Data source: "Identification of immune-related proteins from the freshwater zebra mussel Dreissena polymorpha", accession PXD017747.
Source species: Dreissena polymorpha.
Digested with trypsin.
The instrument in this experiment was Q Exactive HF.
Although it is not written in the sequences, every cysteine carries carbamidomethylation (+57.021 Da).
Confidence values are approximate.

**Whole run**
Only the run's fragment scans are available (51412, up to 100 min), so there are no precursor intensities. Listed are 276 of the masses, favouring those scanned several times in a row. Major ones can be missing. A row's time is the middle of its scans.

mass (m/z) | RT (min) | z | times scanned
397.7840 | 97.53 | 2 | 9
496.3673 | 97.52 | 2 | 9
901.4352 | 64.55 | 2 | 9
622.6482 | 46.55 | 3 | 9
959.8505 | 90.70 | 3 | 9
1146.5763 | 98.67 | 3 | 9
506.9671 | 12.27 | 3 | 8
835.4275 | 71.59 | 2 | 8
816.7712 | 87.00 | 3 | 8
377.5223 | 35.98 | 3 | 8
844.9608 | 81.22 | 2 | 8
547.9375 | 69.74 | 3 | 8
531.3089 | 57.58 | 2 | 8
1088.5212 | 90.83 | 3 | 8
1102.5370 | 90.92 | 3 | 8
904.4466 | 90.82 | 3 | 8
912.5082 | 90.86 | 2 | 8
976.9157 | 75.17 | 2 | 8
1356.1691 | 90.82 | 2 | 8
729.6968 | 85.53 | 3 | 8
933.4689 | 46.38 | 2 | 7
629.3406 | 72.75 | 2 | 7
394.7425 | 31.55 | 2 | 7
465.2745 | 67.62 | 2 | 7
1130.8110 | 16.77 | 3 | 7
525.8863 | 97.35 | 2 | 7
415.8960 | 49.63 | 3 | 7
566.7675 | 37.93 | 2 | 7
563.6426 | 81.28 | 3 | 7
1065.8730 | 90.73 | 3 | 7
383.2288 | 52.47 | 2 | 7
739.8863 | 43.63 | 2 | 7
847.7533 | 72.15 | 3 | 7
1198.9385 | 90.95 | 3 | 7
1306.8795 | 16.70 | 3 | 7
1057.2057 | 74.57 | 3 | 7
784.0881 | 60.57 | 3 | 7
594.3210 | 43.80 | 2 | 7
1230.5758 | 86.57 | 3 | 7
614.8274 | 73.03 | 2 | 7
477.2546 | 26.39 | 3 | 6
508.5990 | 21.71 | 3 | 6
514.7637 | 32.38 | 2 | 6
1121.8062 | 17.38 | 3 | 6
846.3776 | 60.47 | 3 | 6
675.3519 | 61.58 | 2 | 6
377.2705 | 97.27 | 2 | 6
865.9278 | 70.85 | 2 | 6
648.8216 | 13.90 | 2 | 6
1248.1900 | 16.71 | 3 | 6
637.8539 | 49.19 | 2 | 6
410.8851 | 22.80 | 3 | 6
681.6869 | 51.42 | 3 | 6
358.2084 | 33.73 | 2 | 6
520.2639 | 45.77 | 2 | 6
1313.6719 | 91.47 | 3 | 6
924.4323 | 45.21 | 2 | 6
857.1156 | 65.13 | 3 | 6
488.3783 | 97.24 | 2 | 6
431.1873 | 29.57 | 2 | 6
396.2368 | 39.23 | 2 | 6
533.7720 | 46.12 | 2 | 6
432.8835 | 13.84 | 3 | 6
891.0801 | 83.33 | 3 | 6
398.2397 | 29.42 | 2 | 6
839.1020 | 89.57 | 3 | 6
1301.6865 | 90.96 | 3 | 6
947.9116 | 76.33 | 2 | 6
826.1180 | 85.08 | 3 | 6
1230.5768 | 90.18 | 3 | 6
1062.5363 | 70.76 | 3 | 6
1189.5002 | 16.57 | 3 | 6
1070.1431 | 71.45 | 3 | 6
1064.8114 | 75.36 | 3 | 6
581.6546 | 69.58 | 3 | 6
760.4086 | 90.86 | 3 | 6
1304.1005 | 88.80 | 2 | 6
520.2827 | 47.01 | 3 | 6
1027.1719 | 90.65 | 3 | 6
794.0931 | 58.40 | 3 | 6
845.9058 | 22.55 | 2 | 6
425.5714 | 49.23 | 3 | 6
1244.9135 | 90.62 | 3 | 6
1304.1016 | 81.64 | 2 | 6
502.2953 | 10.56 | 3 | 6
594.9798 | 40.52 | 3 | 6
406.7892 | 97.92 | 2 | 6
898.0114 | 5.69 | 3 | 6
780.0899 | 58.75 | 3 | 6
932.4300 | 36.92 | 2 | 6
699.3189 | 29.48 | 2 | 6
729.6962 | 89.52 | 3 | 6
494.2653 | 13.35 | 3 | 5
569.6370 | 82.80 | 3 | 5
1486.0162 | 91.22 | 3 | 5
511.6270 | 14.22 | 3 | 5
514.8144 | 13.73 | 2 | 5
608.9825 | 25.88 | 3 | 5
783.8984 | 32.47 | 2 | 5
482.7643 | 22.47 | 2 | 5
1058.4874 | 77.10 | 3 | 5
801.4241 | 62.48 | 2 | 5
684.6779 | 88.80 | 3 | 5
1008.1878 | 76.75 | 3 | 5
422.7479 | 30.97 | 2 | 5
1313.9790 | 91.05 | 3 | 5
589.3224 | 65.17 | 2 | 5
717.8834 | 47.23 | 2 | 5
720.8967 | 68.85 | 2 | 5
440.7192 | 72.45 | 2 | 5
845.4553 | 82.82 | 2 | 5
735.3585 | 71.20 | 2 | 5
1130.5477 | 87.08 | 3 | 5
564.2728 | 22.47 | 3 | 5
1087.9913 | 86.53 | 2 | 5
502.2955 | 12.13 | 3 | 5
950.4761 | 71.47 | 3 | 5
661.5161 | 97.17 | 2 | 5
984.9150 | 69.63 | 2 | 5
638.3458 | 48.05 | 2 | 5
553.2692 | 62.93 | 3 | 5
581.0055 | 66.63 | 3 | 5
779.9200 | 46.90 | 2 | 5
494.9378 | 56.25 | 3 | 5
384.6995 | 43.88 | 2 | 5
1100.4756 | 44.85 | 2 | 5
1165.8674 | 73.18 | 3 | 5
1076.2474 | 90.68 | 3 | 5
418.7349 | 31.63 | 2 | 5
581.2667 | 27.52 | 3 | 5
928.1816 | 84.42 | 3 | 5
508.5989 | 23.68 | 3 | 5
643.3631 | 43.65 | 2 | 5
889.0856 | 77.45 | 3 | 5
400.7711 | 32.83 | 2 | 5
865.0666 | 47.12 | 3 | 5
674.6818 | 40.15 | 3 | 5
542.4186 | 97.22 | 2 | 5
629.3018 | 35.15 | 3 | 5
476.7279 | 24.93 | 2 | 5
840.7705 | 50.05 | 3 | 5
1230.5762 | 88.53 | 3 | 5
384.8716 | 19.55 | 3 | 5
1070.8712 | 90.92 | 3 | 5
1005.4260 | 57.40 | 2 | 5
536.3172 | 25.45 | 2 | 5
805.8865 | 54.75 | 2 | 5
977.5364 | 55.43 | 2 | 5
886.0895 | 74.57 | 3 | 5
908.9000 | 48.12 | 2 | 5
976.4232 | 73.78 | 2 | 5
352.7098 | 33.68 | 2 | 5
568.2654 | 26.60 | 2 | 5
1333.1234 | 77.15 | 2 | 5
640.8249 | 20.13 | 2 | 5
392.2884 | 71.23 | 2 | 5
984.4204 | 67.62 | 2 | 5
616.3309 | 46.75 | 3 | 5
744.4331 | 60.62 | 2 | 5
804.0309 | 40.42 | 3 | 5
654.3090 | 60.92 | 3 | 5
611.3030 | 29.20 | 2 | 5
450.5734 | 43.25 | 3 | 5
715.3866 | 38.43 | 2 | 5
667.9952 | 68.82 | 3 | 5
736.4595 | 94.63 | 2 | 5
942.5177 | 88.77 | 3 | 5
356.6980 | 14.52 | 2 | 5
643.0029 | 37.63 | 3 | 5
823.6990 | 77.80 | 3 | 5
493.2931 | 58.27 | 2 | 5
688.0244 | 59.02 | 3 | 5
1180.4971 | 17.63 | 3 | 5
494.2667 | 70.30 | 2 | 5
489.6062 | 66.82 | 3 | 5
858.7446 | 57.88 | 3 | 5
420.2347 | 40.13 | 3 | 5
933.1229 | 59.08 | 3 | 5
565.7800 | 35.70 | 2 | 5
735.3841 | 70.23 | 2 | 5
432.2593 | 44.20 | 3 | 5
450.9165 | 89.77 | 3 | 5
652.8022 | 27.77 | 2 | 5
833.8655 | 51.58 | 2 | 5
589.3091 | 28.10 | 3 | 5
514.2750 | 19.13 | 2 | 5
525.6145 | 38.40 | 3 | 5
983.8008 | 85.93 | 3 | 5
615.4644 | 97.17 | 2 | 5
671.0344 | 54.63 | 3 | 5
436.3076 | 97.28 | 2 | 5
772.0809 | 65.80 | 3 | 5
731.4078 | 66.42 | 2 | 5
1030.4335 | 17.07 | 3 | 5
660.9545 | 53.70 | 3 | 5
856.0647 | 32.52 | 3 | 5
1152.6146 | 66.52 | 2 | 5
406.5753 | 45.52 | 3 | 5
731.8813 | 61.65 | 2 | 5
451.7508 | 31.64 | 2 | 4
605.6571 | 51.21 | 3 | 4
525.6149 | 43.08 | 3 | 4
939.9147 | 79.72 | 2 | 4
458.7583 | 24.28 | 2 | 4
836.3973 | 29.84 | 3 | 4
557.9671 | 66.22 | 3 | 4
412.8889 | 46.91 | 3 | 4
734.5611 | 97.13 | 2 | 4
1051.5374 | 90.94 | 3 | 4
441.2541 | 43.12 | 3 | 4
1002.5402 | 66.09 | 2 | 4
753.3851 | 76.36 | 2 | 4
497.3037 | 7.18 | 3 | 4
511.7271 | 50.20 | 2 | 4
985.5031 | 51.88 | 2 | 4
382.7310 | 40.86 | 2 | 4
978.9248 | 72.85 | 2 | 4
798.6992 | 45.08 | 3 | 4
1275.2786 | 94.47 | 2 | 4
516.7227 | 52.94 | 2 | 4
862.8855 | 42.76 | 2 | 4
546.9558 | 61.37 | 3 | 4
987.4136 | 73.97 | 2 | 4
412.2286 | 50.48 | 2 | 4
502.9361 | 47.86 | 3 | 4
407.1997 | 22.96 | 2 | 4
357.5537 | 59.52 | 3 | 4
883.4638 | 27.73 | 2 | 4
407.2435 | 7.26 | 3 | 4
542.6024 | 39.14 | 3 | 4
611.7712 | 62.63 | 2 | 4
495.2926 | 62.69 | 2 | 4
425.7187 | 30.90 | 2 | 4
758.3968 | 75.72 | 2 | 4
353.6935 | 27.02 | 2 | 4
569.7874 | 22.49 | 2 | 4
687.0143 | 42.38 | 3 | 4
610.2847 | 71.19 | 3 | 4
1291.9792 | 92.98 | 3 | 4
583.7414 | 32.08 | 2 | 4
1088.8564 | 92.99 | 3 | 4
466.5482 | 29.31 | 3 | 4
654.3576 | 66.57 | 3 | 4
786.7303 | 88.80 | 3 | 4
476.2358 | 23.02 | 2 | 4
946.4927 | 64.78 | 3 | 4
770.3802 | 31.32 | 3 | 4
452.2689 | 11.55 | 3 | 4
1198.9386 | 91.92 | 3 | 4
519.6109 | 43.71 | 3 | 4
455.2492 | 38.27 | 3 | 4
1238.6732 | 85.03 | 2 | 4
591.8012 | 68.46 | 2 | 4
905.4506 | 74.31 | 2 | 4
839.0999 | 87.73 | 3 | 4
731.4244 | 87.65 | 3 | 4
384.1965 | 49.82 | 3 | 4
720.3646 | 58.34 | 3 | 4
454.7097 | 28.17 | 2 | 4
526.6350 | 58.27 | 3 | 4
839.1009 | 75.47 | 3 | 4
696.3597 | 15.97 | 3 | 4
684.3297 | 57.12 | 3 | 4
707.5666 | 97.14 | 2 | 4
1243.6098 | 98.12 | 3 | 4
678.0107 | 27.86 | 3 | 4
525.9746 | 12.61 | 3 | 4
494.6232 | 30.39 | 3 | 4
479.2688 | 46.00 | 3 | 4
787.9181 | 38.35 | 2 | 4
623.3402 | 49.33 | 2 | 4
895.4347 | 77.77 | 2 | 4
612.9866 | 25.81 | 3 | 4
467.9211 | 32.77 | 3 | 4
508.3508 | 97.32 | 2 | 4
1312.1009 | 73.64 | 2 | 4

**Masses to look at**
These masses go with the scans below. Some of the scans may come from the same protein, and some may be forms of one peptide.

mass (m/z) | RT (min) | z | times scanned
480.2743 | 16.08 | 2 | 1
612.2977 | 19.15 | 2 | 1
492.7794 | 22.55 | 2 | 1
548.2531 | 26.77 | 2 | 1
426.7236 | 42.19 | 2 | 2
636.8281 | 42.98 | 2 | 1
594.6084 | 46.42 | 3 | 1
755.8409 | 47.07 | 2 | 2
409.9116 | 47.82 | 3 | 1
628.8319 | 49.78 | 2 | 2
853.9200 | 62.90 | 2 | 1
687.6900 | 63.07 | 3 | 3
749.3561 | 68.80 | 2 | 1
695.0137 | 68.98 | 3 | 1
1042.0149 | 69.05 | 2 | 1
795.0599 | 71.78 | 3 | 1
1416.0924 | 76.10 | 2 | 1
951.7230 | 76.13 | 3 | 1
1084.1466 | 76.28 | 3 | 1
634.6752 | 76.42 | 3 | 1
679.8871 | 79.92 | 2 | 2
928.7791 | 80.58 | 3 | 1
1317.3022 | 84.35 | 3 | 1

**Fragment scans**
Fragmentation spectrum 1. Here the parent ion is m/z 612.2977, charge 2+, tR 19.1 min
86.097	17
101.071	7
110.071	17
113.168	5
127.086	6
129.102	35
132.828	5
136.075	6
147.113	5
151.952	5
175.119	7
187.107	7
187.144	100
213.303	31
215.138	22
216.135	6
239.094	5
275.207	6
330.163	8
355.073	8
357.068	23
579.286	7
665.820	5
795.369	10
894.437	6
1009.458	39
Peptide matches: {"TIDVTDCGSKK": "near certain"}
Assigned peaks: [(86.10, "imm(L/I)"), (129.10, "y1-H2O"), (147.11, "y1"), (187.14, "a2"), (215.14, "b2"), (216.14, "internal SK"), (275.21, "y2"), (330.16, "b3"), (579.29, "y5"), (795.37, "y7"), (894.44, "y8"), (1009.46, "y9")]

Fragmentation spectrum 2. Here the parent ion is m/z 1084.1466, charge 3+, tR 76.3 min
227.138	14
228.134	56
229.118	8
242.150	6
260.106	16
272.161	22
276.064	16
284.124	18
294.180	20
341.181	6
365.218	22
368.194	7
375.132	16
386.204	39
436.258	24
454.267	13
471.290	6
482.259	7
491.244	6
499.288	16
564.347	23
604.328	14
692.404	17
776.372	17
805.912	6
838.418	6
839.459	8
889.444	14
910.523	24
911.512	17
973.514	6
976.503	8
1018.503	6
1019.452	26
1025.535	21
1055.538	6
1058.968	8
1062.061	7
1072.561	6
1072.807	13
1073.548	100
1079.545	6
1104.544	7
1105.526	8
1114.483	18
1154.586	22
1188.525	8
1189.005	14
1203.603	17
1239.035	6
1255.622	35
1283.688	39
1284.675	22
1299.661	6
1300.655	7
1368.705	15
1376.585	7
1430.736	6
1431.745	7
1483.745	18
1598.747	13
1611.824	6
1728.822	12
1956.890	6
Peptide matches: {"SALNIDCVMQCNDEDDLTEDAFQKAAFK picked at isotope +2": "very likely"}
Assigned peaks: [(272.16, "b3"), (294.18, "y2"), (365.22, "y3"), (368.19, "b4-H2O"), (375.13, "internal DCV"), (386.20, "b4"), (436.26, "y4"), (471.29, "a5"), (482.26, "b5-NH3"), (499.29, "b5"), (564.35, "y5"), (692.40, "y6"), (910.52, "y8"), (1025.54, "y9"), (1058.97, "y18++"), (1114.48, "b10-H2O"), (1154.59, "y10"), (1188.53, "y20++"), (1255.62, "y11"), (1368.71, "y12"), (1483.75, "y13"), (1598.75, "y14"), (1956.89, "y17")]

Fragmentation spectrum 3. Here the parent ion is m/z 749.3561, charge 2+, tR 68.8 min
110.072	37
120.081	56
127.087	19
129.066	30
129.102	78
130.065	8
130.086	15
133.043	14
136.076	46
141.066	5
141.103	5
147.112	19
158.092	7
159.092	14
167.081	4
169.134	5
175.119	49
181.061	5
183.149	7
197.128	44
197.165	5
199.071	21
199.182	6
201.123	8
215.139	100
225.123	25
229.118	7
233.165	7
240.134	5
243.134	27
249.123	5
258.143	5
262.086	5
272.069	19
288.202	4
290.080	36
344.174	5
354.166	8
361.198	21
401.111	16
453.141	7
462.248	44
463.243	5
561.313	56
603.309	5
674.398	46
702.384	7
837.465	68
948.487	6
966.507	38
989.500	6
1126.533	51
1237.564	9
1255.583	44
Peptide matches: {"EIECEYIVTWR": "near certain"}
Assigned peaks: [(133.04, "imm(C(cam))"), (136.08, "imm(Y)"), (158.09, "y1-NH3"), (159.09, "imm(W)"), (175.12, "y1"), (201.12, "internal VT"), (215.14, "a2"), (225.12, "b2-H2O"), (243.13, "b2"), (262.09, "internal EC-CO"), (272.07, "internal EC-H2O"), (290.08, "internal EC"), (344.17, "y2-NH3"), (354.17, "b3-H2O"), (361.20, "y2"), (453.14, "internal CEY"), (462.25, "y3"), (561.31, "y4"), (674.40, "y5"), (837.47, "y6"), (948.49, "y7-H2O"), (966.51, "y7"), (1126.53, "y8"), (1237.56, "y9-H2O"), (1255.58, "y9")]

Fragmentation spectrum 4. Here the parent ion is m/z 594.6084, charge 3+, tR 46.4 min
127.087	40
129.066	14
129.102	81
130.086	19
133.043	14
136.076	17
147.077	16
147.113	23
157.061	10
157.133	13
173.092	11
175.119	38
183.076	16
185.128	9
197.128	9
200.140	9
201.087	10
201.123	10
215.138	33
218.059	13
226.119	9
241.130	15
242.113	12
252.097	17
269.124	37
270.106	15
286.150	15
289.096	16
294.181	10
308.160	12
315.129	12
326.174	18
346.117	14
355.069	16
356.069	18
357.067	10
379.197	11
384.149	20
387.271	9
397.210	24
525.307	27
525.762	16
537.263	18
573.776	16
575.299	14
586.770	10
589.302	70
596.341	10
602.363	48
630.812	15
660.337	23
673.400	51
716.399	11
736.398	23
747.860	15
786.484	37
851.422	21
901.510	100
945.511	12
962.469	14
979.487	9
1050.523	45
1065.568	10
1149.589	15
Peptide matches: {"(+42.01)-ASSGCQVAQDAKDQFK": "near certain"}
Assigned peaks: [(129.10, "y1-H2O"), (130.09, "y1-NH3"), (133.04, "imm(C(cam))"), (147.11, "y1"), (173.09, "a2"), (183.08, "b2-H2O"), (201.09, "b2"), (270.11, "b3-H2O"), (294.18, "y2"), (315.13, "internal AQD"), (346.12, "internal GCQ"), (525.76, "y9++"), (537.26, "y4"), (575.30, "y10++"), (630.81, "y11-NH3++"), (736.40, "y6"), (747.86, "y13++"), (851.42, "y7"), (962.47, "y8-NH3"), (979.49, "y8"), (1050.52, "y9"), (1149.59, "y10")]

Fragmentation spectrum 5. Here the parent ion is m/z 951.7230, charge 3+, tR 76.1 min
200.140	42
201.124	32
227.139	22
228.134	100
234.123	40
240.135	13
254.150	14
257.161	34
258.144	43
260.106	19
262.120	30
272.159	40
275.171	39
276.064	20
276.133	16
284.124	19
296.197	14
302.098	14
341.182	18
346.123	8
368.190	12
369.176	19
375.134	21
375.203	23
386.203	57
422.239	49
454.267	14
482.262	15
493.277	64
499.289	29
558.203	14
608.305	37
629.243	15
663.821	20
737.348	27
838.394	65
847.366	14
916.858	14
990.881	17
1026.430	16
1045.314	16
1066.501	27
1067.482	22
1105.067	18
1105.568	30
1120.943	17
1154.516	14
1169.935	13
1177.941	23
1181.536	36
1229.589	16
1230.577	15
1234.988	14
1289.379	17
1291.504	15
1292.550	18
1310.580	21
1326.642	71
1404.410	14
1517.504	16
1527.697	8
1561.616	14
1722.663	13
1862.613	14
Peptide matches: {"SALNIDCVMQCNDEDDLTEDAFQK, carrying a sodium ion in place of a proton (+21.982 Da) at an undetermined site": "very likely"}
Assigned peaks: [(200.14, "internal LN-CO"), (228.13, "internal LN"), (254.15, "b3-H2O"), (257.16, "y2-H2O"), (258.14, "y2-NH3"), (260.11, "internal CV"), (272.16, "b3"), (275.17, "y2"), (276.06, "internal DC"), (276.13, "internal FQ"), (346.12, "internal TED"), (368.19, "b4-H2O"), (369.18, "y6++"), (375.13, "internal DCV"), (386.20, "b4"), (422.24, "y3"), (482.26, "b5-NH3"), (493.28, "y4"), (499.29, "b5"), (608.31, "y5"), (737.35, "y6"), (838.39, "y7"), (916.86, "y15-NH3++"), (990.88, "y16++"), (1066.50, "y9"), (1177.94, "y19++"), (1181.54, "y10"), (1291.50, "y21++"), (1292.55, "b11"), (1310.58, "y11"), (1561.62, "y13")]

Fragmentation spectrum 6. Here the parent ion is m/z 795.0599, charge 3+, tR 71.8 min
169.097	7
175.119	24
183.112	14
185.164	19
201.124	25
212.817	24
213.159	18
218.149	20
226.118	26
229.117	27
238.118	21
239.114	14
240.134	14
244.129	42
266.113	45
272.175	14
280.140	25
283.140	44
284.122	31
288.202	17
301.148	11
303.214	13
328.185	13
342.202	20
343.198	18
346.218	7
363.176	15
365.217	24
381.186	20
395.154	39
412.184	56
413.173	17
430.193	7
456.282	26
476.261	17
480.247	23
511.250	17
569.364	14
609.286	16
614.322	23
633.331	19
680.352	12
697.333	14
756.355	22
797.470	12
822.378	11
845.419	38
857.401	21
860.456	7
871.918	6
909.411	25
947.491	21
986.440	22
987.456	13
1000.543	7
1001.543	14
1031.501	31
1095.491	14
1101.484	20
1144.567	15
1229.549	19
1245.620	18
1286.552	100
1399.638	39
Peptide matches: {"EK(+43.01)EVIVDKIGGADETFEDFAK": "very likely"}
Assigned peaks: [(183.11, "y3++"), (185.16, "internal VI-CO"), (201.12, "y2-NH3"), (213.16, "internal VI"), (218.15, "y2"), (229.12, "internal EV"), (244.13, "internal DK"), (283.14, "b2-H2O"), (284.12, "b2-NH3"), (301.15, "b2"), (328.19, "internal IVD"), (342.20, "internal EVI"), (343.20, "internal VDK"), (365.22, "y3"), (412.18, "b3-H2O"), (430.19, "b3"), (456.28, "internal IVDK"), (480.25, "y4"), (511.25, "b4-H2O"), (609.29, "y5"), (633.33, "b12-NH3++"), (756.36, "y6"), (857.40, "y7"), (986.44, "y8"), (1101.48, "y9"), (1286.55, "y12"), (1399.64, "y13")]

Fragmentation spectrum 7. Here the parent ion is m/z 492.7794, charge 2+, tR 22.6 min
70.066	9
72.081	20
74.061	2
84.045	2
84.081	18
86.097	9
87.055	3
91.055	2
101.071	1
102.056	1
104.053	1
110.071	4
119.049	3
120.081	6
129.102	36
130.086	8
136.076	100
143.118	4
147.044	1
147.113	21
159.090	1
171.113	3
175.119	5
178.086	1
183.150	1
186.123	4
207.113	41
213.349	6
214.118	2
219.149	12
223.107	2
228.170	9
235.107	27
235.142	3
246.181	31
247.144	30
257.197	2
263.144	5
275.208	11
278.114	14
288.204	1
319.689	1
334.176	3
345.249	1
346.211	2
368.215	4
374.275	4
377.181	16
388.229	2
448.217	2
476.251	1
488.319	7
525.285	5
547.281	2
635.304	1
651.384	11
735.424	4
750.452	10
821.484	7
Peptide matches: {"YAVYNVKK": "near certain"}
Assigned peaks: [(72.08, "imm(V)"), (84.08, "imm(K-NH3)"), (87.06, "imm(N)"), (129.10, "y1-H2O"), (130.09, "y1-NH3"), (136.08, "imm(Y)"), (143.12, "internal AV-CO"), (147.11, "y1"), (171.11, "internal AV"), (186.12, "internal NV-CO"), (207.11, "a2"), (214.12, "internal NV"), (228.17, "internal VK"), (235.11, "b2"), (257.20, "y2-H2O"), (275.21, "y2"), (278.11, "internal YN"), (334.18, "b3"), (374.28, "y3"), (377.18, "internal VYN"), (448.22, "internal AVYN"), (476.25, "internal VYNV"), (488.32, "y4"), (651.38, "y5"), (750.45, "y6"), (821.48, "y7")]

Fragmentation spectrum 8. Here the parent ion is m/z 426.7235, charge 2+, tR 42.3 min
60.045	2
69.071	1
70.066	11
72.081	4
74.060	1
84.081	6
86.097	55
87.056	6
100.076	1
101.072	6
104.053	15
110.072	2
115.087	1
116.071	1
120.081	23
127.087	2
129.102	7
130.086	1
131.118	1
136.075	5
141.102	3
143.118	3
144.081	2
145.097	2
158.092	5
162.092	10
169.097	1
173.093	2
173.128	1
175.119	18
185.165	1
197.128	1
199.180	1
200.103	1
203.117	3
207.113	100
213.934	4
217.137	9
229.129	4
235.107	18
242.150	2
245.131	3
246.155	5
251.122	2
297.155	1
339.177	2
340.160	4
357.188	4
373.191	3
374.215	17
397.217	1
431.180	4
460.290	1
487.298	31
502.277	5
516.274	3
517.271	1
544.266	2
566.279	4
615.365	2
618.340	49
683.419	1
Peptide matches: {"SFMIQAR": "very likely"}
Assigned peaks: [(60.05, "a1"), (86.10, "imm(L/I)"), (101.07, "imm(Q)"), (104.05, "imm(M)"), (120.08, "imm(F)"), (158.09, "y1-NH3"), (175.12, "y1"), (200.10, "internal QA"), (207.11, "a2"), (217.14, "internal MI-CO"), (229.13, "y2-NH3"), (235.11, "b2"), (242.15, "internal IQ"), (245.13, "internal MI"), (246.16, "y2"), (357.19, "y3-NH3"), (373.19, "internal MIQ"), (374.22, "y3"), (487.30, "y4"), (618.34, "y5")]

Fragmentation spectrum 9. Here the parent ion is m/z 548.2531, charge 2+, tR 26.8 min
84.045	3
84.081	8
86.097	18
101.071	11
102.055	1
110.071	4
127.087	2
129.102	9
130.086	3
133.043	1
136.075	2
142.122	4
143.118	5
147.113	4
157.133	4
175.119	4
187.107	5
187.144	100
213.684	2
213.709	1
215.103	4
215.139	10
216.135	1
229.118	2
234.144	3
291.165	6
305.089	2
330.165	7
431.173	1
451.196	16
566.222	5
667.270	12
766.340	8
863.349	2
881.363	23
Relative to scan 1, the neutral mass is about 128.09 Da lighter. Recurring here: scan 1's b2, b3 and y1. Shifted by that mass: that scan's y5 to 451.20 (y4 here), y7 to 667.27 (y6 here), y8 to 766.34 (y7 here), y9 to 881.36 (y8 here).
Peptide matches: {"TIDVTDCGSK": "near certain"}
Assigned peaks: [(84.08, "imm(K-NH3)"), (86.10, "imm(L/I)"), (129.10, "y1-H2O"), (130.09, "y1-NH3"), (133.04, "imm(C(cam))"), (147.11, "y1"), (187.11, "internal DV-CO"), (187.14, "a2"), (215.10, "internal DV"), (215.14, "b2"), (216.14, "y2-H2O"), (229.12, "internal ID"), (234.14, "y2"), (291.17, "y3"), (305.09, "internal CGS"), (330.17, "b3"), (431.17, "internal DVTD"), (451.20, "y4"), (566.22, "y5"), (667.27, "y6"), (766.34, "y7"), (863.35, "y8-H2O"), (881.36, "y8")]

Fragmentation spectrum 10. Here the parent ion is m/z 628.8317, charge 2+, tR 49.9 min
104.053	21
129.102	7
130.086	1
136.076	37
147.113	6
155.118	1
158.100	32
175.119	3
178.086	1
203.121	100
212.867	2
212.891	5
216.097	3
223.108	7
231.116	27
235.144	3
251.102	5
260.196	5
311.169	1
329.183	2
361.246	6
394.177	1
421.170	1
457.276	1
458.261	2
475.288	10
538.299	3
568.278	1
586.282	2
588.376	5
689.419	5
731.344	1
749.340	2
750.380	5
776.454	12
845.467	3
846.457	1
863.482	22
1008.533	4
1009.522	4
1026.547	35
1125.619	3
Peptide matches: {"MVYSSTLNTLK": "near certain"}
Assigned peaks: [(104.05, "imm(M)"), (129.10, "y1-H2O"), (130.09, "y1-NH3"), (136.08, "imm(Y)"), (147.11, "y1"), (203.12, "a2"), (216.10, "internal NT"), (223.11, "internal YS-CO"), (231.12, "b2"), (251.10, "internal YS"), (260.20, "y2"), (311.17, "internal TLN-H2O"), (329.18, "internal TLN"), (361.25, "y3"), (394.18, "b3"), (457.28, "y4-H2O"), (458.26, "y4-NH3"), (475.29, "y4"), (588.38, "y5"), (689.42, "y6"), (776.45, "y7"), (845.47, "y8-H2O"), (846.46, "y8-NH3"), (863.48, "y8"), (1008.53, "y9-H2O"), (1009.52, "y9-NH3"), (1026.55, "y9"), (1125.62, "y10")]

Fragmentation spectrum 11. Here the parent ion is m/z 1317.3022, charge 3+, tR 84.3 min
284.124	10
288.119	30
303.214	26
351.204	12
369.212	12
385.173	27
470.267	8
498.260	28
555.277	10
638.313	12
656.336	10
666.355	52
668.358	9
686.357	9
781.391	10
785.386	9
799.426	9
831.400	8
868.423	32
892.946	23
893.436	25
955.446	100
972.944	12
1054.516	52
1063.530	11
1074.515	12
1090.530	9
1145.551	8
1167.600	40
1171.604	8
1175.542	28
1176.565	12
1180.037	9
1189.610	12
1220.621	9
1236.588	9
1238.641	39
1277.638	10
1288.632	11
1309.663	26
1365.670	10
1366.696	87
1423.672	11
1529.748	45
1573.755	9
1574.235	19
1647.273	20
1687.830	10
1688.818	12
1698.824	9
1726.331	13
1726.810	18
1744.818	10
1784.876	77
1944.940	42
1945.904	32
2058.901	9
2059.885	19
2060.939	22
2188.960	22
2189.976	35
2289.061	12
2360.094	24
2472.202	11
Peptide matches: {"TGEPIGTFTSLDSAVLAVEDCPGTYGAALVSSDFSEKR picked at isotope +2": "near certain"}
Assigned peaks: [(284.12, "internal GEP"), (288.12, "b3"), (303.21, "y2"), (369.21, "internal PIGT"), (385.17, "b4"), (498.26, "b5"), (555.28, "b6"), (638.31, "b7-H2O"), (656.34, "b7"), (666.36, "y5"), (781.39, "y6"), (785.39, "b8-H2O"), (868.42, "y7"), (892.95, "y17++"), (955.45, "y8"), (972.94, "y18++"), (1054.52, "y9"), (1167.60, "y10"), (1180.04, "y22++"), (1220.62, "y11-H2O"), (1236.59, "y23++"), (1238.64, "y11"), (1309.66, "y12"), (1366.70, "y13"), (1529.75, "y14"), (1687.83, "y16"), (1688.82, "y32-NH3++"), (1784.88, "y17"), (1944.94, "y18"), (2188.96, "y20"), (2189.98, "y20 M+1"), (2472.20, "y23")]

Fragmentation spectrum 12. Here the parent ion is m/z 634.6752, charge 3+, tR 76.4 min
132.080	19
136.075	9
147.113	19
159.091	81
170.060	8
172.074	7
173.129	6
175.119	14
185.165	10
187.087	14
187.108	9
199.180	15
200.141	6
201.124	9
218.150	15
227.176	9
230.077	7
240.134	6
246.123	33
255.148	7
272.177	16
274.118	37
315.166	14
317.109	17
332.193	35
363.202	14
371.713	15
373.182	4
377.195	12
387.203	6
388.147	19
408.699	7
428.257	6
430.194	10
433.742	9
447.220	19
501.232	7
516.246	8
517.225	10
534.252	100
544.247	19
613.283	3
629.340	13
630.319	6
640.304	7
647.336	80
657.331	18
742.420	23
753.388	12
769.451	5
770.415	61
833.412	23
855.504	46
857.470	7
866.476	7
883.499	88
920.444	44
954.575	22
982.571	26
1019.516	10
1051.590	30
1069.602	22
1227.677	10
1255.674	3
Peptide matches: {"GNTDRLLLVSWISDNAK": "near certain"}
Assigned peaks: [(147.11, "y1"), (159.09, "imm(W)"), (172.07, "b2"), (187.11, "internal VS"), (199.18, "internal LL-CO"), (200.14, "y2-H2O"), (201.12, "y2-NH3"), (218.15, "y2"), (227.18, "internal LL"), (230.08, "internal DN"), (246.12, "internal SW-CO"), (274.12, "internal SW"), (315.17, "y3-NH3"), (317.11, "internal SDN"), (332.19, "y3"), (373.18, "internal TDR"), (377.20, "b7-NH3++"), (387.20, "internal SWI"), (388.15, "b4"), (408.70, "y7-NH3++"), (430.19, "y4-NH3"), (433.74, "b8-NH3++"), (447.22, "y4"), (516.25, "y5-H2O"), (517.23, "y5-NH3"), (534.25, "y5"), (544.25, "b5"), (629.34, "a6"), (640.30, "b6-NH3"), (647.34, "y6"), (657.33, "b6"), (742.42, "a7"), (753.39, "b7-NH3"), (770.42, "b7"), (833.41, "y7"), (855.50, "a8"), (857.47, "y15-NH3++"), (866.48, "b8-NH3"), (883.50, "b8"), (920.44, "y8"), (954.58, "a9"), (982.57, "b9"), (1019.52, "y9"), (1051.59, "b10-H2O"), (1069.60, "b10"), (1227.68, "y11-H2O"), (1255.67, "b11")]

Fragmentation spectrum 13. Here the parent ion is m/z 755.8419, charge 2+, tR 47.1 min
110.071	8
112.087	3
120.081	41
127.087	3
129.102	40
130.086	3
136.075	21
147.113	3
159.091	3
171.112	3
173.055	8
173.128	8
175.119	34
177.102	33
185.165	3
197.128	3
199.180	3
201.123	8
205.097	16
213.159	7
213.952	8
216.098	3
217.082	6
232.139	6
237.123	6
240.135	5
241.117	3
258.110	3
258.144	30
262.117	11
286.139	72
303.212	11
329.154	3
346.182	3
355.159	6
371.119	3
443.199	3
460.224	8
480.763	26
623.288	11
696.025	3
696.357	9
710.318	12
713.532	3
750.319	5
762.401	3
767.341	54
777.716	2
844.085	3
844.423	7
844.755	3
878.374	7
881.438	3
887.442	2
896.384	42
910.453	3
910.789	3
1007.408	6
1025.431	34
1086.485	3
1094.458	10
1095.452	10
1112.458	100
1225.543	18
Peptide matches: {"DGLLSEEGSYNNGR": "near certain"}
Assigned peaks: [(112.09, "imm(R-NH3)"), (136.08, "imm(Y)"), (171.11, "internal GL"), (173.06, "b2"), (173.13, "internal LS-CO"), (175.12, "y1"), (201.12, "internal LS"), (217.08, "internal SE"), (232.14, "y2"), (258.14, "a3"), (286.14, "b3"), (329.15, "y3-NH3"), (346.18, "y3"), (443.20, "y4-NH3"), (460.22, "y4"), (623.29, "y5"), (710.32, "y6"), (750.32, "y7-NH3"), (767.34, "y7"), (878.37, "y8-H2O"), (896.38, "y8"), (1007.41, "y9-H2O"), (1025.43, "y9"), (1112.46, "y10"), (1225.54, "y11")]

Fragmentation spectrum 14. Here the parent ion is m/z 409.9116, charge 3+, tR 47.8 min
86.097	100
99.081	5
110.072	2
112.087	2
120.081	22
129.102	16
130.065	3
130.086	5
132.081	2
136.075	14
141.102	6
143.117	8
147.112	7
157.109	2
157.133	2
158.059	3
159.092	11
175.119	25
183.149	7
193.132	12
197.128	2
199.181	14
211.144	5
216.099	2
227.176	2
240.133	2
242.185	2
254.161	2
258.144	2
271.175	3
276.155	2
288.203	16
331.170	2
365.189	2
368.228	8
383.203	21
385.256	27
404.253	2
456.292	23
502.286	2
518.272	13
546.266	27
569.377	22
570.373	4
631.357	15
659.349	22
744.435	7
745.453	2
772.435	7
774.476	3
Peptide matches: {"RPEYILAPIR": "near certain"}
Assigned peaks: [(86.10, "imm(L/I)"), (112.09, "imm(R-NH3)"), (136.08, "imm(Y)"), (157.11, "y1-H2O"), (175.12, "y1"), (183.15, "internal PI-CO"), (193.13, "y3++"), (199.18, "internal IL-CO"), (211.14, "internal PI"), (227.18, "internal IL"), (254.16, "b2"), (271.18, "y2-NH3"), (288.20, "y2"), (365.19, "b3-H2O"), (368.23, "y3-NH3"), (383.20, "b3"), (385.26, "y3"), (456.29, "y4"), (518.27, "a4"), (546.27, "b4"), (569.38, "y5"), (631.36, "a5"), (659.35, "b5"), (744.44, "a6"), (772.44, "b6")]

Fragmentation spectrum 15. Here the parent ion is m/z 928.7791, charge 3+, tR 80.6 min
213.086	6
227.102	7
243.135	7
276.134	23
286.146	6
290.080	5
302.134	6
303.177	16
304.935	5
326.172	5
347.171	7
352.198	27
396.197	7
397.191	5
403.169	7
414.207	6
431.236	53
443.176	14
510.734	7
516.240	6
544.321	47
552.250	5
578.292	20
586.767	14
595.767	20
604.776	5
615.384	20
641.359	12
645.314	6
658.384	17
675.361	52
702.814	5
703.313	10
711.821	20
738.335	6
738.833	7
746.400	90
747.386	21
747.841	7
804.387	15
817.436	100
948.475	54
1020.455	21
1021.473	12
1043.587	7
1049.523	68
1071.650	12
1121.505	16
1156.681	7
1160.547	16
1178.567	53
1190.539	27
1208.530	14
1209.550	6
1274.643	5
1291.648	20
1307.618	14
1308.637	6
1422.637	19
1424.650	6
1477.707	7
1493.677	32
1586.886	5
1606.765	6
Peptide matches: {"TIHPEPETDTSVDALETMAAMIQQR": "near certain"}
Assigned peaks: [(227.10, "internal PE"), (243.14, "internal LE"), (302.13, "internal SVD"), (303.18, "y2"), (352.20, "b3"), (414.21, "y3-NH3"), (431.24, "y3"), (443.18, "internal PETD"), (510.73, "b9++"), (544.32, "y4"), (552.25, "b10-H2O++"), (578.29, "b5"), (595.77, "b11-H2O++"), (604.78, "b11++"), (675.36, "y5"), (702.81, "b13-H2O++"), (711.82, "b13++"), (738.34, "b14-H2O++"), (738.83, "b14-H2O++ M+1"), (746.40, "y6"), (804.39, "b7"), (817.44, "y7"), (948.48, "y8"), (1020.46, "b9"), (1049.52, "y9"), (1121.51, "b10"), (1160.55, "y10-H2O"), (1178.57, "y10"), (1190.54, "b11-H2O"), (1208.53, "b11"), (1291.65, "y11"), (1307.62, "b12"), (1422.64, "b13"), (1477.71, "y13"), (1493.68, "b14"), (1606.77, "b15")]

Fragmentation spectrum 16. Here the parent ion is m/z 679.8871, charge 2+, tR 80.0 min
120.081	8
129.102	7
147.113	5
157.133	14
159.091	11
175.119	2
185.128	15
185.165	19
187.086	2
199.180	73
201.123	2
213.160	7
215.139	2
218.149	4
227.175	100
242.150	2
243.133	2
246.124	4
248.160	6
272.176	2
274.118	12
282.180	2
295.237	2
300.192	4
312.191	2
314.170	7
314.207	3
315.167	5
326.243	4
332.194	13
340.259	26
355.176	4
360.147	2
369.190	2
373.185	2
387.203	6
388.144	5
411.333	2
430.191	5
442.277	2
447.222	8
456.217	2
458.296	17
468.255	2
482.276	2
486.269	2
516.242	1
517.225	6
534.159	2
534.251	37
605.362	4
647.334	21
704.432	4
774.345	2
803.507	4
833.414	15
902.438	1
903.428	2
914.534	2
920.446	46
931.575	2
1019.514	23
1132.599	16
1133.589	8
Relative to scan 12, the neutral mass is about 543.24 Da lighter. Recurring here: scan 12's y2, y3, y4, y5, y6, y7, y8 and y9. Shifted by that mass: scan 12's b7 to 227.18 (b2 here), b8 to 340.26 (b3 here).
Peptide matches: {"LLLVSWISDNAK": "near certain"}
Assigned peaks: [(129.10, "y1-H2O"), (147.11, "y1"), (159.09, "imm(W)"), (185.17, "internal LV-CO"), (199.18, "a2"), (201.12, "y2-NH3"), (213.16, "internal LV"), (218.15, "y2"), (227.18, "b2"), (246.12, "internal SW-CO"), (274.12, "internal SW"), (282.18, "internal LVS-H2O"), (300.19, "internal LVS"), (315.17, "y3-NH3"), (326.24, "internal LLV"), (332.19, "y3"), (340.26, "b3"), (355.18, "internal VSW-H2O"), (369.19, "internal SWI-H2O"), (373.19, "internal VSW"), (387.20, "internal SWI"), (388.14, "internal SDNA"), (430.19, "y4-NH3"), (447.22, "y4"), (486.27, "internal LVSW"), (516.24, "y5-H2O"), (517.23, "y5-NH3"), (534.25, "y5"), (647.33, "y6"), (833.41, "y7"), (902.44, "y8-H2O"), (903.43, "y8-NH3"), (920.45, "y8"), (1019.51, "y9"), (1132.60, "y10")]
Apparently also in the isolation window: ALELQVVFPLTK/2 at m/z 679.41, with b2 185.13, y2 248.16, b3 314.17, y4 458.30, y5 605.36, y6 704.43, y7 803.51

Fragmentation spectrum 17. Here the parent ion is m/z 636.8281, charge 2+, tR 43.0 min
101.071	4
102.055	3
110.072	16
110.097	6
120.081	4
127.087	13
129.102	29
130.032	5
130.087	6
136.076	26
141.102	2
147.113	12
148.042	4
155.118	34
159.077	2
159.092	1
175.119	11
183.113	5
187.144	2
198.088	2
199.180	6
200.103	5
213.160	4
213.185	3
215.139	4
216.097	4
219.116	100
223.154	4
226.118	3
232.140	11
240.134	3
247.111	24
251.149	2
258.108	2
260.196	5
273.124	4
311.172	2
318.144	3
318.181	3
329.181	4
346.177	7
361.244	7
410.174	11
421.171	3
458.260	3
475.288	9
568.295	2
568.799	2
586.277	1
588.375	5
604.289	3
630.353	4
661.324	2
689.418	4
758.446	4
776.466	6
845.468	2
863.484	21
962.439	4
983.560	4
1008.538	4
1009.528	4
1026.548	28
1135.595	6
Compared with scan 10, the neutral mass is about 15.99 Da heavier. The peaks in common include that scan's y1, y2, y3, y4, y5, y6, y8 and y9. Moved by the same mass: that scan's b2 to 247.11, b3 to 410.17.
Peptide matches: {"M(+15.99)VYSSTLNTLK": "near certain"}
Assigned peaks: [(129.10, "y1-H2O"), (130.09, "y1-NH3"), (136.08, "imm(Y)"), (147.11, "y1"), (183.11, "b2-CH4SO"), (187.14, "internal TL-CO"), (198.09, "internal NT-H2O"), (215.14, "internal TL"), (216.10, "internal NT"), (219.12, "a2"), (247.11, "b2"), (260.20, "y2"), (311.17, "internal TLN-H2O"), (329.18, "internal TLN"), (346.18, "b3-CH4SO"), (361.24, "y3"), (410.17, "b3"), (458.26, "y4-NH3"), (475.29, "y4"), (588.38, "y5"), (689.42, "y6"), (758.45, "y7-H2O"), (845.47, "y8-H2O"), (863.48, "y8"), (1008.54, "y9-H2O"), (1009.53, "y9-NH3"), (1026.55, "y9")]

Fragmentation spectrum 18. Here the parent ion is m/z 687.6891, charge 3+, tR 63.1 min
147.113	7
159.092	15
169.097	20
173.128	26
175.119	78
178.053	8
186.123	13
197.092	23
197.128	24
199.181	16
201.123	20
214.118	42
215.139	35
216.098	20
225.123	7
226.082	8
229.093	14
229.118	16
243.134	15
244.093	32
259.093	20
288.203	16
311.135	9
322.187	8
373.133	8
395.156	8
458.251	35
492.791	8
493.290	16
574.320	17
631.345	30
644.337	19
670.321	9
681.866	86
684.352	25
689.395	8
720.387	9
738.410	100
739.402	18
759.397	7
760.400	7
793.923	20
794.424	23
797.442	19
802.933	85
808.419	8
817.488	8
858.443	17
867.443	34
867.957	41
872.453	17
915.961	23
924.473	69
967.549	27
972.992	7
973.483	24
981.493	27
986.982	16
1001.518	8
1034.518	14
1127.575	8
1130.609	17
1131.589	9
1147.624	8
Peptide matches: {"VNNEELTNYGLISRPWR": "near certain"}
Assigned peaks: [(159.09, "imm(W)"), (173.13, "internal IS-CO"), (175.12, "y1"), (186.12, "a2"), (197.09, "b2-NH3"), (197.13, "internal LT-H2O"), (201.12, "internal IS"), (214.12, "b2"), (215.14, "internal LT"), (216.10, "internal TN"), (225.12, "internal EL-H2O"), (226.08, "internal NE-H2O"), (229.09, "internal NN"), (243.13, "internal EL"), (244.09, "internal NE"), (259.09, "internal EE"), (311.14, "b3-NH3"), (373.13, "internal NEE"), (458.25, "y3"), (492.79, "y8++"), (574.32, "y9++"), (631.35, "y10++"), (681.87, "y11++"), (684.35, "y5-NH3"), (738.41, "y12++"), (793.92, "y13-H2O++"), (794.42, "y13-NH3++"), (797.44, "y6-NH3"), (802.93, "y13++"), (858.44, "y14-H2O++"), (867.44, "y14++"), (915.96, "y15-NH3++"), (924.47, "y15++"), (967.55, "y8-NH3"), (972.99, "y16-NH3++"), (981.49, "y16++"), (1130.61, "y9-NH3"), (1147.62, "y9")]

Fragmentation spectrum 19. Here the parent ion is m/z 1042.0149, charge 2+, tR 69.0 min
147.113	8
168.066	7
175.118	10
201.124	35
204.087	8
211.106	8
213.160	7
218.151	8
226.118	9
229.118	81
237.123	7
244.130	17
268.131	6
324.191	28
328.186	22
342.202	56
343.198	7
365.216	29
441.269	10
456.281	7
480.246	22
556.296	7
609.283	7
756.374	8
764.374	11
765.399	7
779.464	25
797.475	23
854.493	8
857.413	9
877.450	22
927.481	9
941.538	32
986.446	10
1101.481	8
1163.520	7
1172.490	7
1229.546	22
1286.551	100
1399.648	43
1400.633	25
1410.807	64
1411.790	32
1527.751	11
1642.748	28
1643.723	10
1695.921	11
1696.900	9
Relative to scan 6, this peptide measures about 300.14 Da lighter. Recurring here: that scan's y3, y4, y5, y7, y8, y9, y12 and y13.
Peptide matches: {"EVIVDKIGGADETFEDFAK": "near certain"}
Assigned peaks: [(147.11, "y1"), (201.12, "a2"), (211.11, "b2-H2O"), (213.16, "internal VI"), (218.15, "y2"), (229.12, "b2"), (244.13, "internal DK"), (324.19, "b3-H2O"), (328.19, "internal IVD"), (342.20, "b3"), (343.20, "internal VDK"), (365.22, "y3"), (441.27, "b4"), (456.28, "internal IVDK"), (480.25, "y4"), (556.30, "b5"), (609.28, "y5"), (764.37, "y14++"), (779.46, "b7-H2O"), (797.48, "b7"), (854.49, "b8"), (857.41, "y7"), (986.45, "y8"), (1101.48, "y9"), (1172.49, "y10"), (1229.55, "y11"), (1286.55, "y12"), (1399.65, "y13"), (1527.75, "y14"), (1642.75, "y15")]

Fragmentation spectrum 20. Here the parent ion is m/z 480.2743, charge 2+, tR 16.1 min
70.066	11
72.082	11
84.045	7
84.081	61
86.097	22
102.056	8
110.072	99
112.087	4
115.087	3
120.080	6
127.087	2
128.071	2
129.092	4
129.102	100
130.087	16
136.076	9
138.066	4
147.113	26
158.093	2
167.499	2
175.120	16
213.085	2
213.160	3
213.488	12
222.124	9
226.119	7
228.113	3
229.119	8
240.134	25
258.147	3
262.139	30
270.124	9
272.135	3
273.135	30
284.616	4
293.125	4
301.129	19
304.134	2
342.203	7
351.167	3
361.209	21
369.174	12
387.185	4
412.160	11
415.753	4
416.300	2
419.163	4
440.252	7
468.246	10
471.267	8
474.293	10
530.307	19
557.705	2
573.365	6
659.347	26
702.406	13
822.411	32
Peptide matches: {"EKEVIVDK": "near certain"}
Assigned peaks: [(72.08, "imm(V)"), (84.05, "imm(E-H2O)"), (84.08, "imm(K-NH3)"), (86.10, "imm(L/I)"), (102.06, "a1"), (129.10, "y1-H2O"), (130.09, "y1-NH3"), (147.11, "y1"), (240.13, "b2-H2O"), (258.15, "b2"), (262.14, "y2"), (342.20, "internal EVI"), (361.21, "y3"), (369.17, "b3-H2O"), (387.19, "b3"), (415.75, "y7++"), (468.25, "b4-H2O"), (471.27, "p-H2O++"), (474.29, "y4"), (573.37, "y5"), (702.41, "y6")]

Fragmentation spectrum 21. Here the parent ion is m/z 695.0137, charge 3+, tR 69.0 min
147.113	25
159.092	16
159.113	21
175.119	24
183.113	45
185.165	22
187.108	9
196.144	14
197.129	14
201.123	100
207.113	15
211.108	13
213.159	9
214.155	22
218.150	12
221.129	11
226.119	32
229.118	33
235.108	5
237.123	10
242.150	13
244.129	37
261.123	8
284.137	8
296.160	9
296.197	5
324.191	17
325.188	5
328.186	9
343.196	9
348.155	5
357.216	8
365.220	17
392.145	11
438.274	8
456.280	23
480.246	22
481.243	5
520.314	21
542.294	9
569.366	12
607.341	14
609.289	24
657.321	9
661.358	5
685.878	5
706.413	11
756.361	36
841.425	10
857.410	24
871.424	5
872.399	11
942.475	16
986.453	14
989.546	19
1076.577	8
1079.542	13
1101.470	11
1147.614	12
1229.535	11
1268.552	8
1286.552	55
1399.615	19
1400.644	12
Same neutral mass as scan 19, at another charge and at about the same time. Recurring here: scan 19's y3, y4, y5, y7, y8, y9, y11 and y12.
Peptide matches: {"EVIVDKIGGADETFEDFAK": "near certain"}
Assigned peaks: [(147.11, "y1"), (183.11, "y3++"), (185.17, "internal VI-CO"), (201.12, "a2"), (211.11, "b2-H2O"), (213.16, "internal VI"), (218.15, "y2"), (229.12, "b2"), (244.13, "internal DK"), (324.19, "b3-H2O"), (328.19, "internal IVD"), (343.20, "internal VDK"), (357.22, "internal DKI"), (365.22, "y3"), (392.15, "internal FED"), (456.28, "internal IVDK"), (480.25, "y4"), (609.29, "y5"), (756.36, "y6"), (857.41, "y7"), (871.42, "y16++"), (986.45, "y8"), (1101.47, "y9"), (1229.54, "y11"), (1268.55, "y12-H2O"), (1286.55, "y12")]

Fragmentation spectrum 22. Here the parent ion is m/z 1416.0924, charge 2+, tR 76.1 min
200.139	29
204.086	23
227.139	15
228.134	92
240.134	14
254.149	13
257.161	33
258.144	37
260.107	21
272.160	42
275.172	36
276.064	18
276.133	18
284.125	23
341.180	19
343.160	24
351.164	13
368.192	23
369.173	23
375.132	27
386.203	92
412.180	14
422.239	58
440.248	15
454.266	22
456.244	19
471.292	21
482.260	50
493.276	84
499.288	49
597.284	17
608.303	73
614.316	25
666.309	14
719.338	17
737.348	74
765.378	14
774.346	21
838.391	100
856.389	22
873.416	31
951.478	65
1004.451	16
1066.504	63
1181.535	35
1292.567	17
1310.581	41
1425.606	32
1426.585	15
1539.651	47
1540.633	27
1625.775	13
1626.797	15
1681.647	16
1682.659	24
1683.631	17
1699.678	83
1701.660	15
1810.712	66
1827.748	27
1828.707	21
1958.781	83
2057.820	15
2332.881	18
Relative to scan 5, this peptide measures about 21.98 Da lighter. Shared peaks include scan 5's y3, y4, y5, y6, y7, y9, y10 and y11. Shifted by that mass: that scan's y13 to 1539.65.
Peptide matches: {"SALNIDCVMQCNDEDDLTEDAFQK": "near certain"}
Assigned peaks: [(200.14, "internal LN-CO"), (228.13, "internal LN"), (254.15, "b3-H2O"), (257.16, "y2-H2O"), (258.14, "y2-NH3"), (260.11, "internal CV"), (272.16, "b3"), (275.17, "y2"), (276.06, "internal DC"), (276.13, "internal FQ"), (343.16, "internal NID"), (368.19, "b4-H2O"), (369.17, "b4-NH3"), (375.13, "internal DCV"), (386.20, "b4"), (422.24, "y3"), (456.24, "internal LNID"), (471.29, "a5"), (482.26, "b5-NH3"), (493.28, "y4"), (499.29, "b5"), (597.28, "b6-NH3"), (608.30, "y5"), (614.32, "b6"), (719.34, "y6-H2O"), (737.35, "y6"), (774.35, "b7"), (838.39, "y7"), (856.39, "b8-NH3"), (873.42, "b8"), (951.48, "y8"), (1004.45, "b9"), (1066.50, "y9"), (1181.54, "y10"), (1310.58, "y11"), (1425.61, "y12"), (1539.65, "y13"), (1681.65, "y14-H2O"), (1682.66, "y14-NH3"), (1699.68, "y14"), (1810.71, "y15-NH3"), (1827.75, "y15"), (1958.78, "y16"), (2057.82, "y17"), (2332.88, "y19")]

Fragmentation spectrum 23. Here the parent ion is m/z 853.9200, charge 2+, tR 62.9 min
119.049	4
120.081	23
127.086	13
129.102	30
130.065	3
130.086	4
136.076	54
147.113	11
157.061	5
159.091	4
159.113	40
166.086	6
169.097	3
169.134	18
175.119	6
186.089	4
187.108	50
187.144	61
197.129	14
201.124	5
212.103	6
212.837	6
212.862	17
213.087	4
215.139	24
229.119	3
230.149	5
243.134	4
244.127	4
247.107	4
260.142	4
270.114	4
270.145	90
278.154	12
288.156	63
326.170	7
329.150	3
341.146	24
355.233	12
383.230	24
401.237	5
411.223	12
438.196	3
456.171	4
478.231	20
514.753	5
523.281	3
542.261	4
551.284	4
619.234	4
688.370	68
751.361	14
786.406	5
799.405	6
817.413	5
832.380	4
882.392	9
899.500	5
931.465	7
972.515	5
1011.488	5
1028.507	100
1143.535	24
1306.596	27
Peptide matches: {"SVTIYDPNEPIAEMK": "near certain"}
Assigned peaks: [(129.10, "y1-H2O"), (130.09, "y1-NH3"), (136.08, "imm(Y)"), (147.11, "y1"), (159.11, "a2"), (169.10, "b2-H2O"), (187.11, "b2"), (187.14, "internal TI-CO"), (197.13, "internal TI-H2O"), (201.12, "internal VT"), (212.10, "internal PN"), (213.09, "internal DP"), (215.14, "internal TI"), (260.14, "y2-H2O"), (270.15, "b3-H2O"), (278.15, "y2"), (288.16, "b3"), (341.15, "internal PNE"), (383.23, "b4-H2O"), (401.24, "b4"), (411.22, "internal EPIA"), (438.20, "internal PNEP"), (456.17, "internal DPNE"), (478.23, "y4"), (514.75, "y9++"), (542.26, "internal PIAEM"), (551.28, "internal PNEPI"), (688.37, "y6"), (799.41, "y7-H2O"), (817.41, "y7"), (931.47, "y8"), (1011.49, "y9-NH3"), (1028.51, "y9"), (1143.54, "y10"), (1306.60, "y11")]

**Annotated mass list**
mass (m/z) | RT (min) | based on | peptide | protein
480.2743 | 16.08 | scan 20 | EKEVIVDK | ADF-H domain-containing protein (A0A9D4R1D6)
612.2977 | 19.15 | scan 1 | TIDVTDCGSKK | Ferric-chelate reductase 1 (A0A9D3Y9H5)
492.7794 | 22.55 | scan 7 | YAVYNVKK | ADF-H domain-containing protein (A0A9D4R1D6)
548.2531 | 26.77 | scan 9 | TIDVTDCGSK | Ferric-chelate reductase 1 (A0A9D3Y9H5)
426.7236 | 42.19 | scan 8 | SFMIQAR | Ferric-chelate reductase 1 (A0A9D3Y9H5)
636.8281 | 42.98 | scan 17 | M(+15.99)VYSSTLNTLK | ADF-H domain-containing protein (A0A9D4R1D6)
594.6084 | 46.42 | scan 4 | (+42.01)-ASSGCQVAQDAKDQFK | ADF-H domain-containing protein (A0A9D4R1D6)
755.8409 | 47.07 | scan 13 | DGLLSEEGSYNNGR | Ferric-chelate reductase 1 (A0A9D3Y9H5)
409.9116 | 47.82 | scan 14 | RPEYILAPIR | Ferric-chelate reductase 1 (A0A9D3Y9H5)
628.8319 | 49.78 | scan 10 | MVYSSTLNTLK | ADF-H domain-containing protein (A0A9D4R1D6)
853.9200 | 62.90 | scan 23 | SVTIYDPNEPIAEMK | Ferric-chelate reductase 1 (A0A9D3Y9H5)
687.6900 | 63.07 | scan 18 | VNNEELTNYGLISRPWR | Ferric-chelate reductase 1 (A0A9D3Y9H5)
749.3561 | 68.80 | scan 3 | EIECEYIVTWR | Ferric-chelate reductase 1 (A0A9D3Y9H5)
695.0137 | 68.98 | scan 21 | EVIVDKIGGADETFEDFAK | ADF-H domain-containing protein (A0A9D4R1D6)
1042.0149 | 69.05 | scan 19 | EVIVDKIGGADETFEDFAK | ADF-H domain-containing protein (A0A9D4R1D6)
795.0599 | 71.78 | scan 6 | EK(+43.01)EVIVDKIGGADETFEDFAK | ADF-H domain-containing protein (A0A9D4R1D6)
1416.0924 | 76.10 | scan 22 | SALNIDCVMQCNDEDDLTEDAFQK | ADF-H domain-containing protein (A0A9D4R1D6)
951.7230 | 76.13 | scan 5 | SALNIDCVMQCNDEDDLTEDAFQK, carrying a sodium ion in place of a proton (+21.982 Da) at an undetermined site | ADF-H domain-containing protein (A0A9D4R1D6)
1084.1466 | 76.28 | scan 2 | SALNIDCVMQCNDEDDLTEDAFQKAAFK picked at isotope +2 | ADF-H domain-containing protein (A0A9D4R1D6)
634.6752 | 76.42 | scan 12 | GNTDRLLLVSWISDNAK | ADF-H domain-containing protein (A0A9D4R1D6)
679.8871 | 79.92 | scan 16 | LLLVSWISDNAK | ADF-H domain-containing protein (A0A9D4R1D6)
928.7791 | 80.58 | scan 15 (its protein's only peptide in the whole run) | TIHPEPETDTSVDALETMAAMIQQR | Uncharacterized protein (A0A9D4DKM4) (rests on one peptide)
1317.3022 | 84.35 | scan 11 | TGEPIGTFTSLDSAVLAVEDCPGTYGAALVSSDFSEKR picked at isotope +2 | Ferric-chelate reductase 1 (A0A9D3Y9H5)

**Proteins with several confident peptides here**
- Scans 1, 3, 8, 9, 11, 13, 14, 18 and 23: 9 peptides of Ferric-chelate reductase 1 (DPMN_083822, A0A9D3Y9H5). These scans cover residues 84-90, 98-135, 170-205, 216-226, 297-310 and 321-337 of its 479 residues.
- Scans 2, 4, 5, 6, 7, 10, 12, 16, 17, 19, 20, 21 and 22: 10 peptides of ADF-H domain-containing protein (DPMN_093834, A0A9D4R1D6). These scans cover residues 2-17, 36-56, 65-89 and 94-132 of its 132 residues.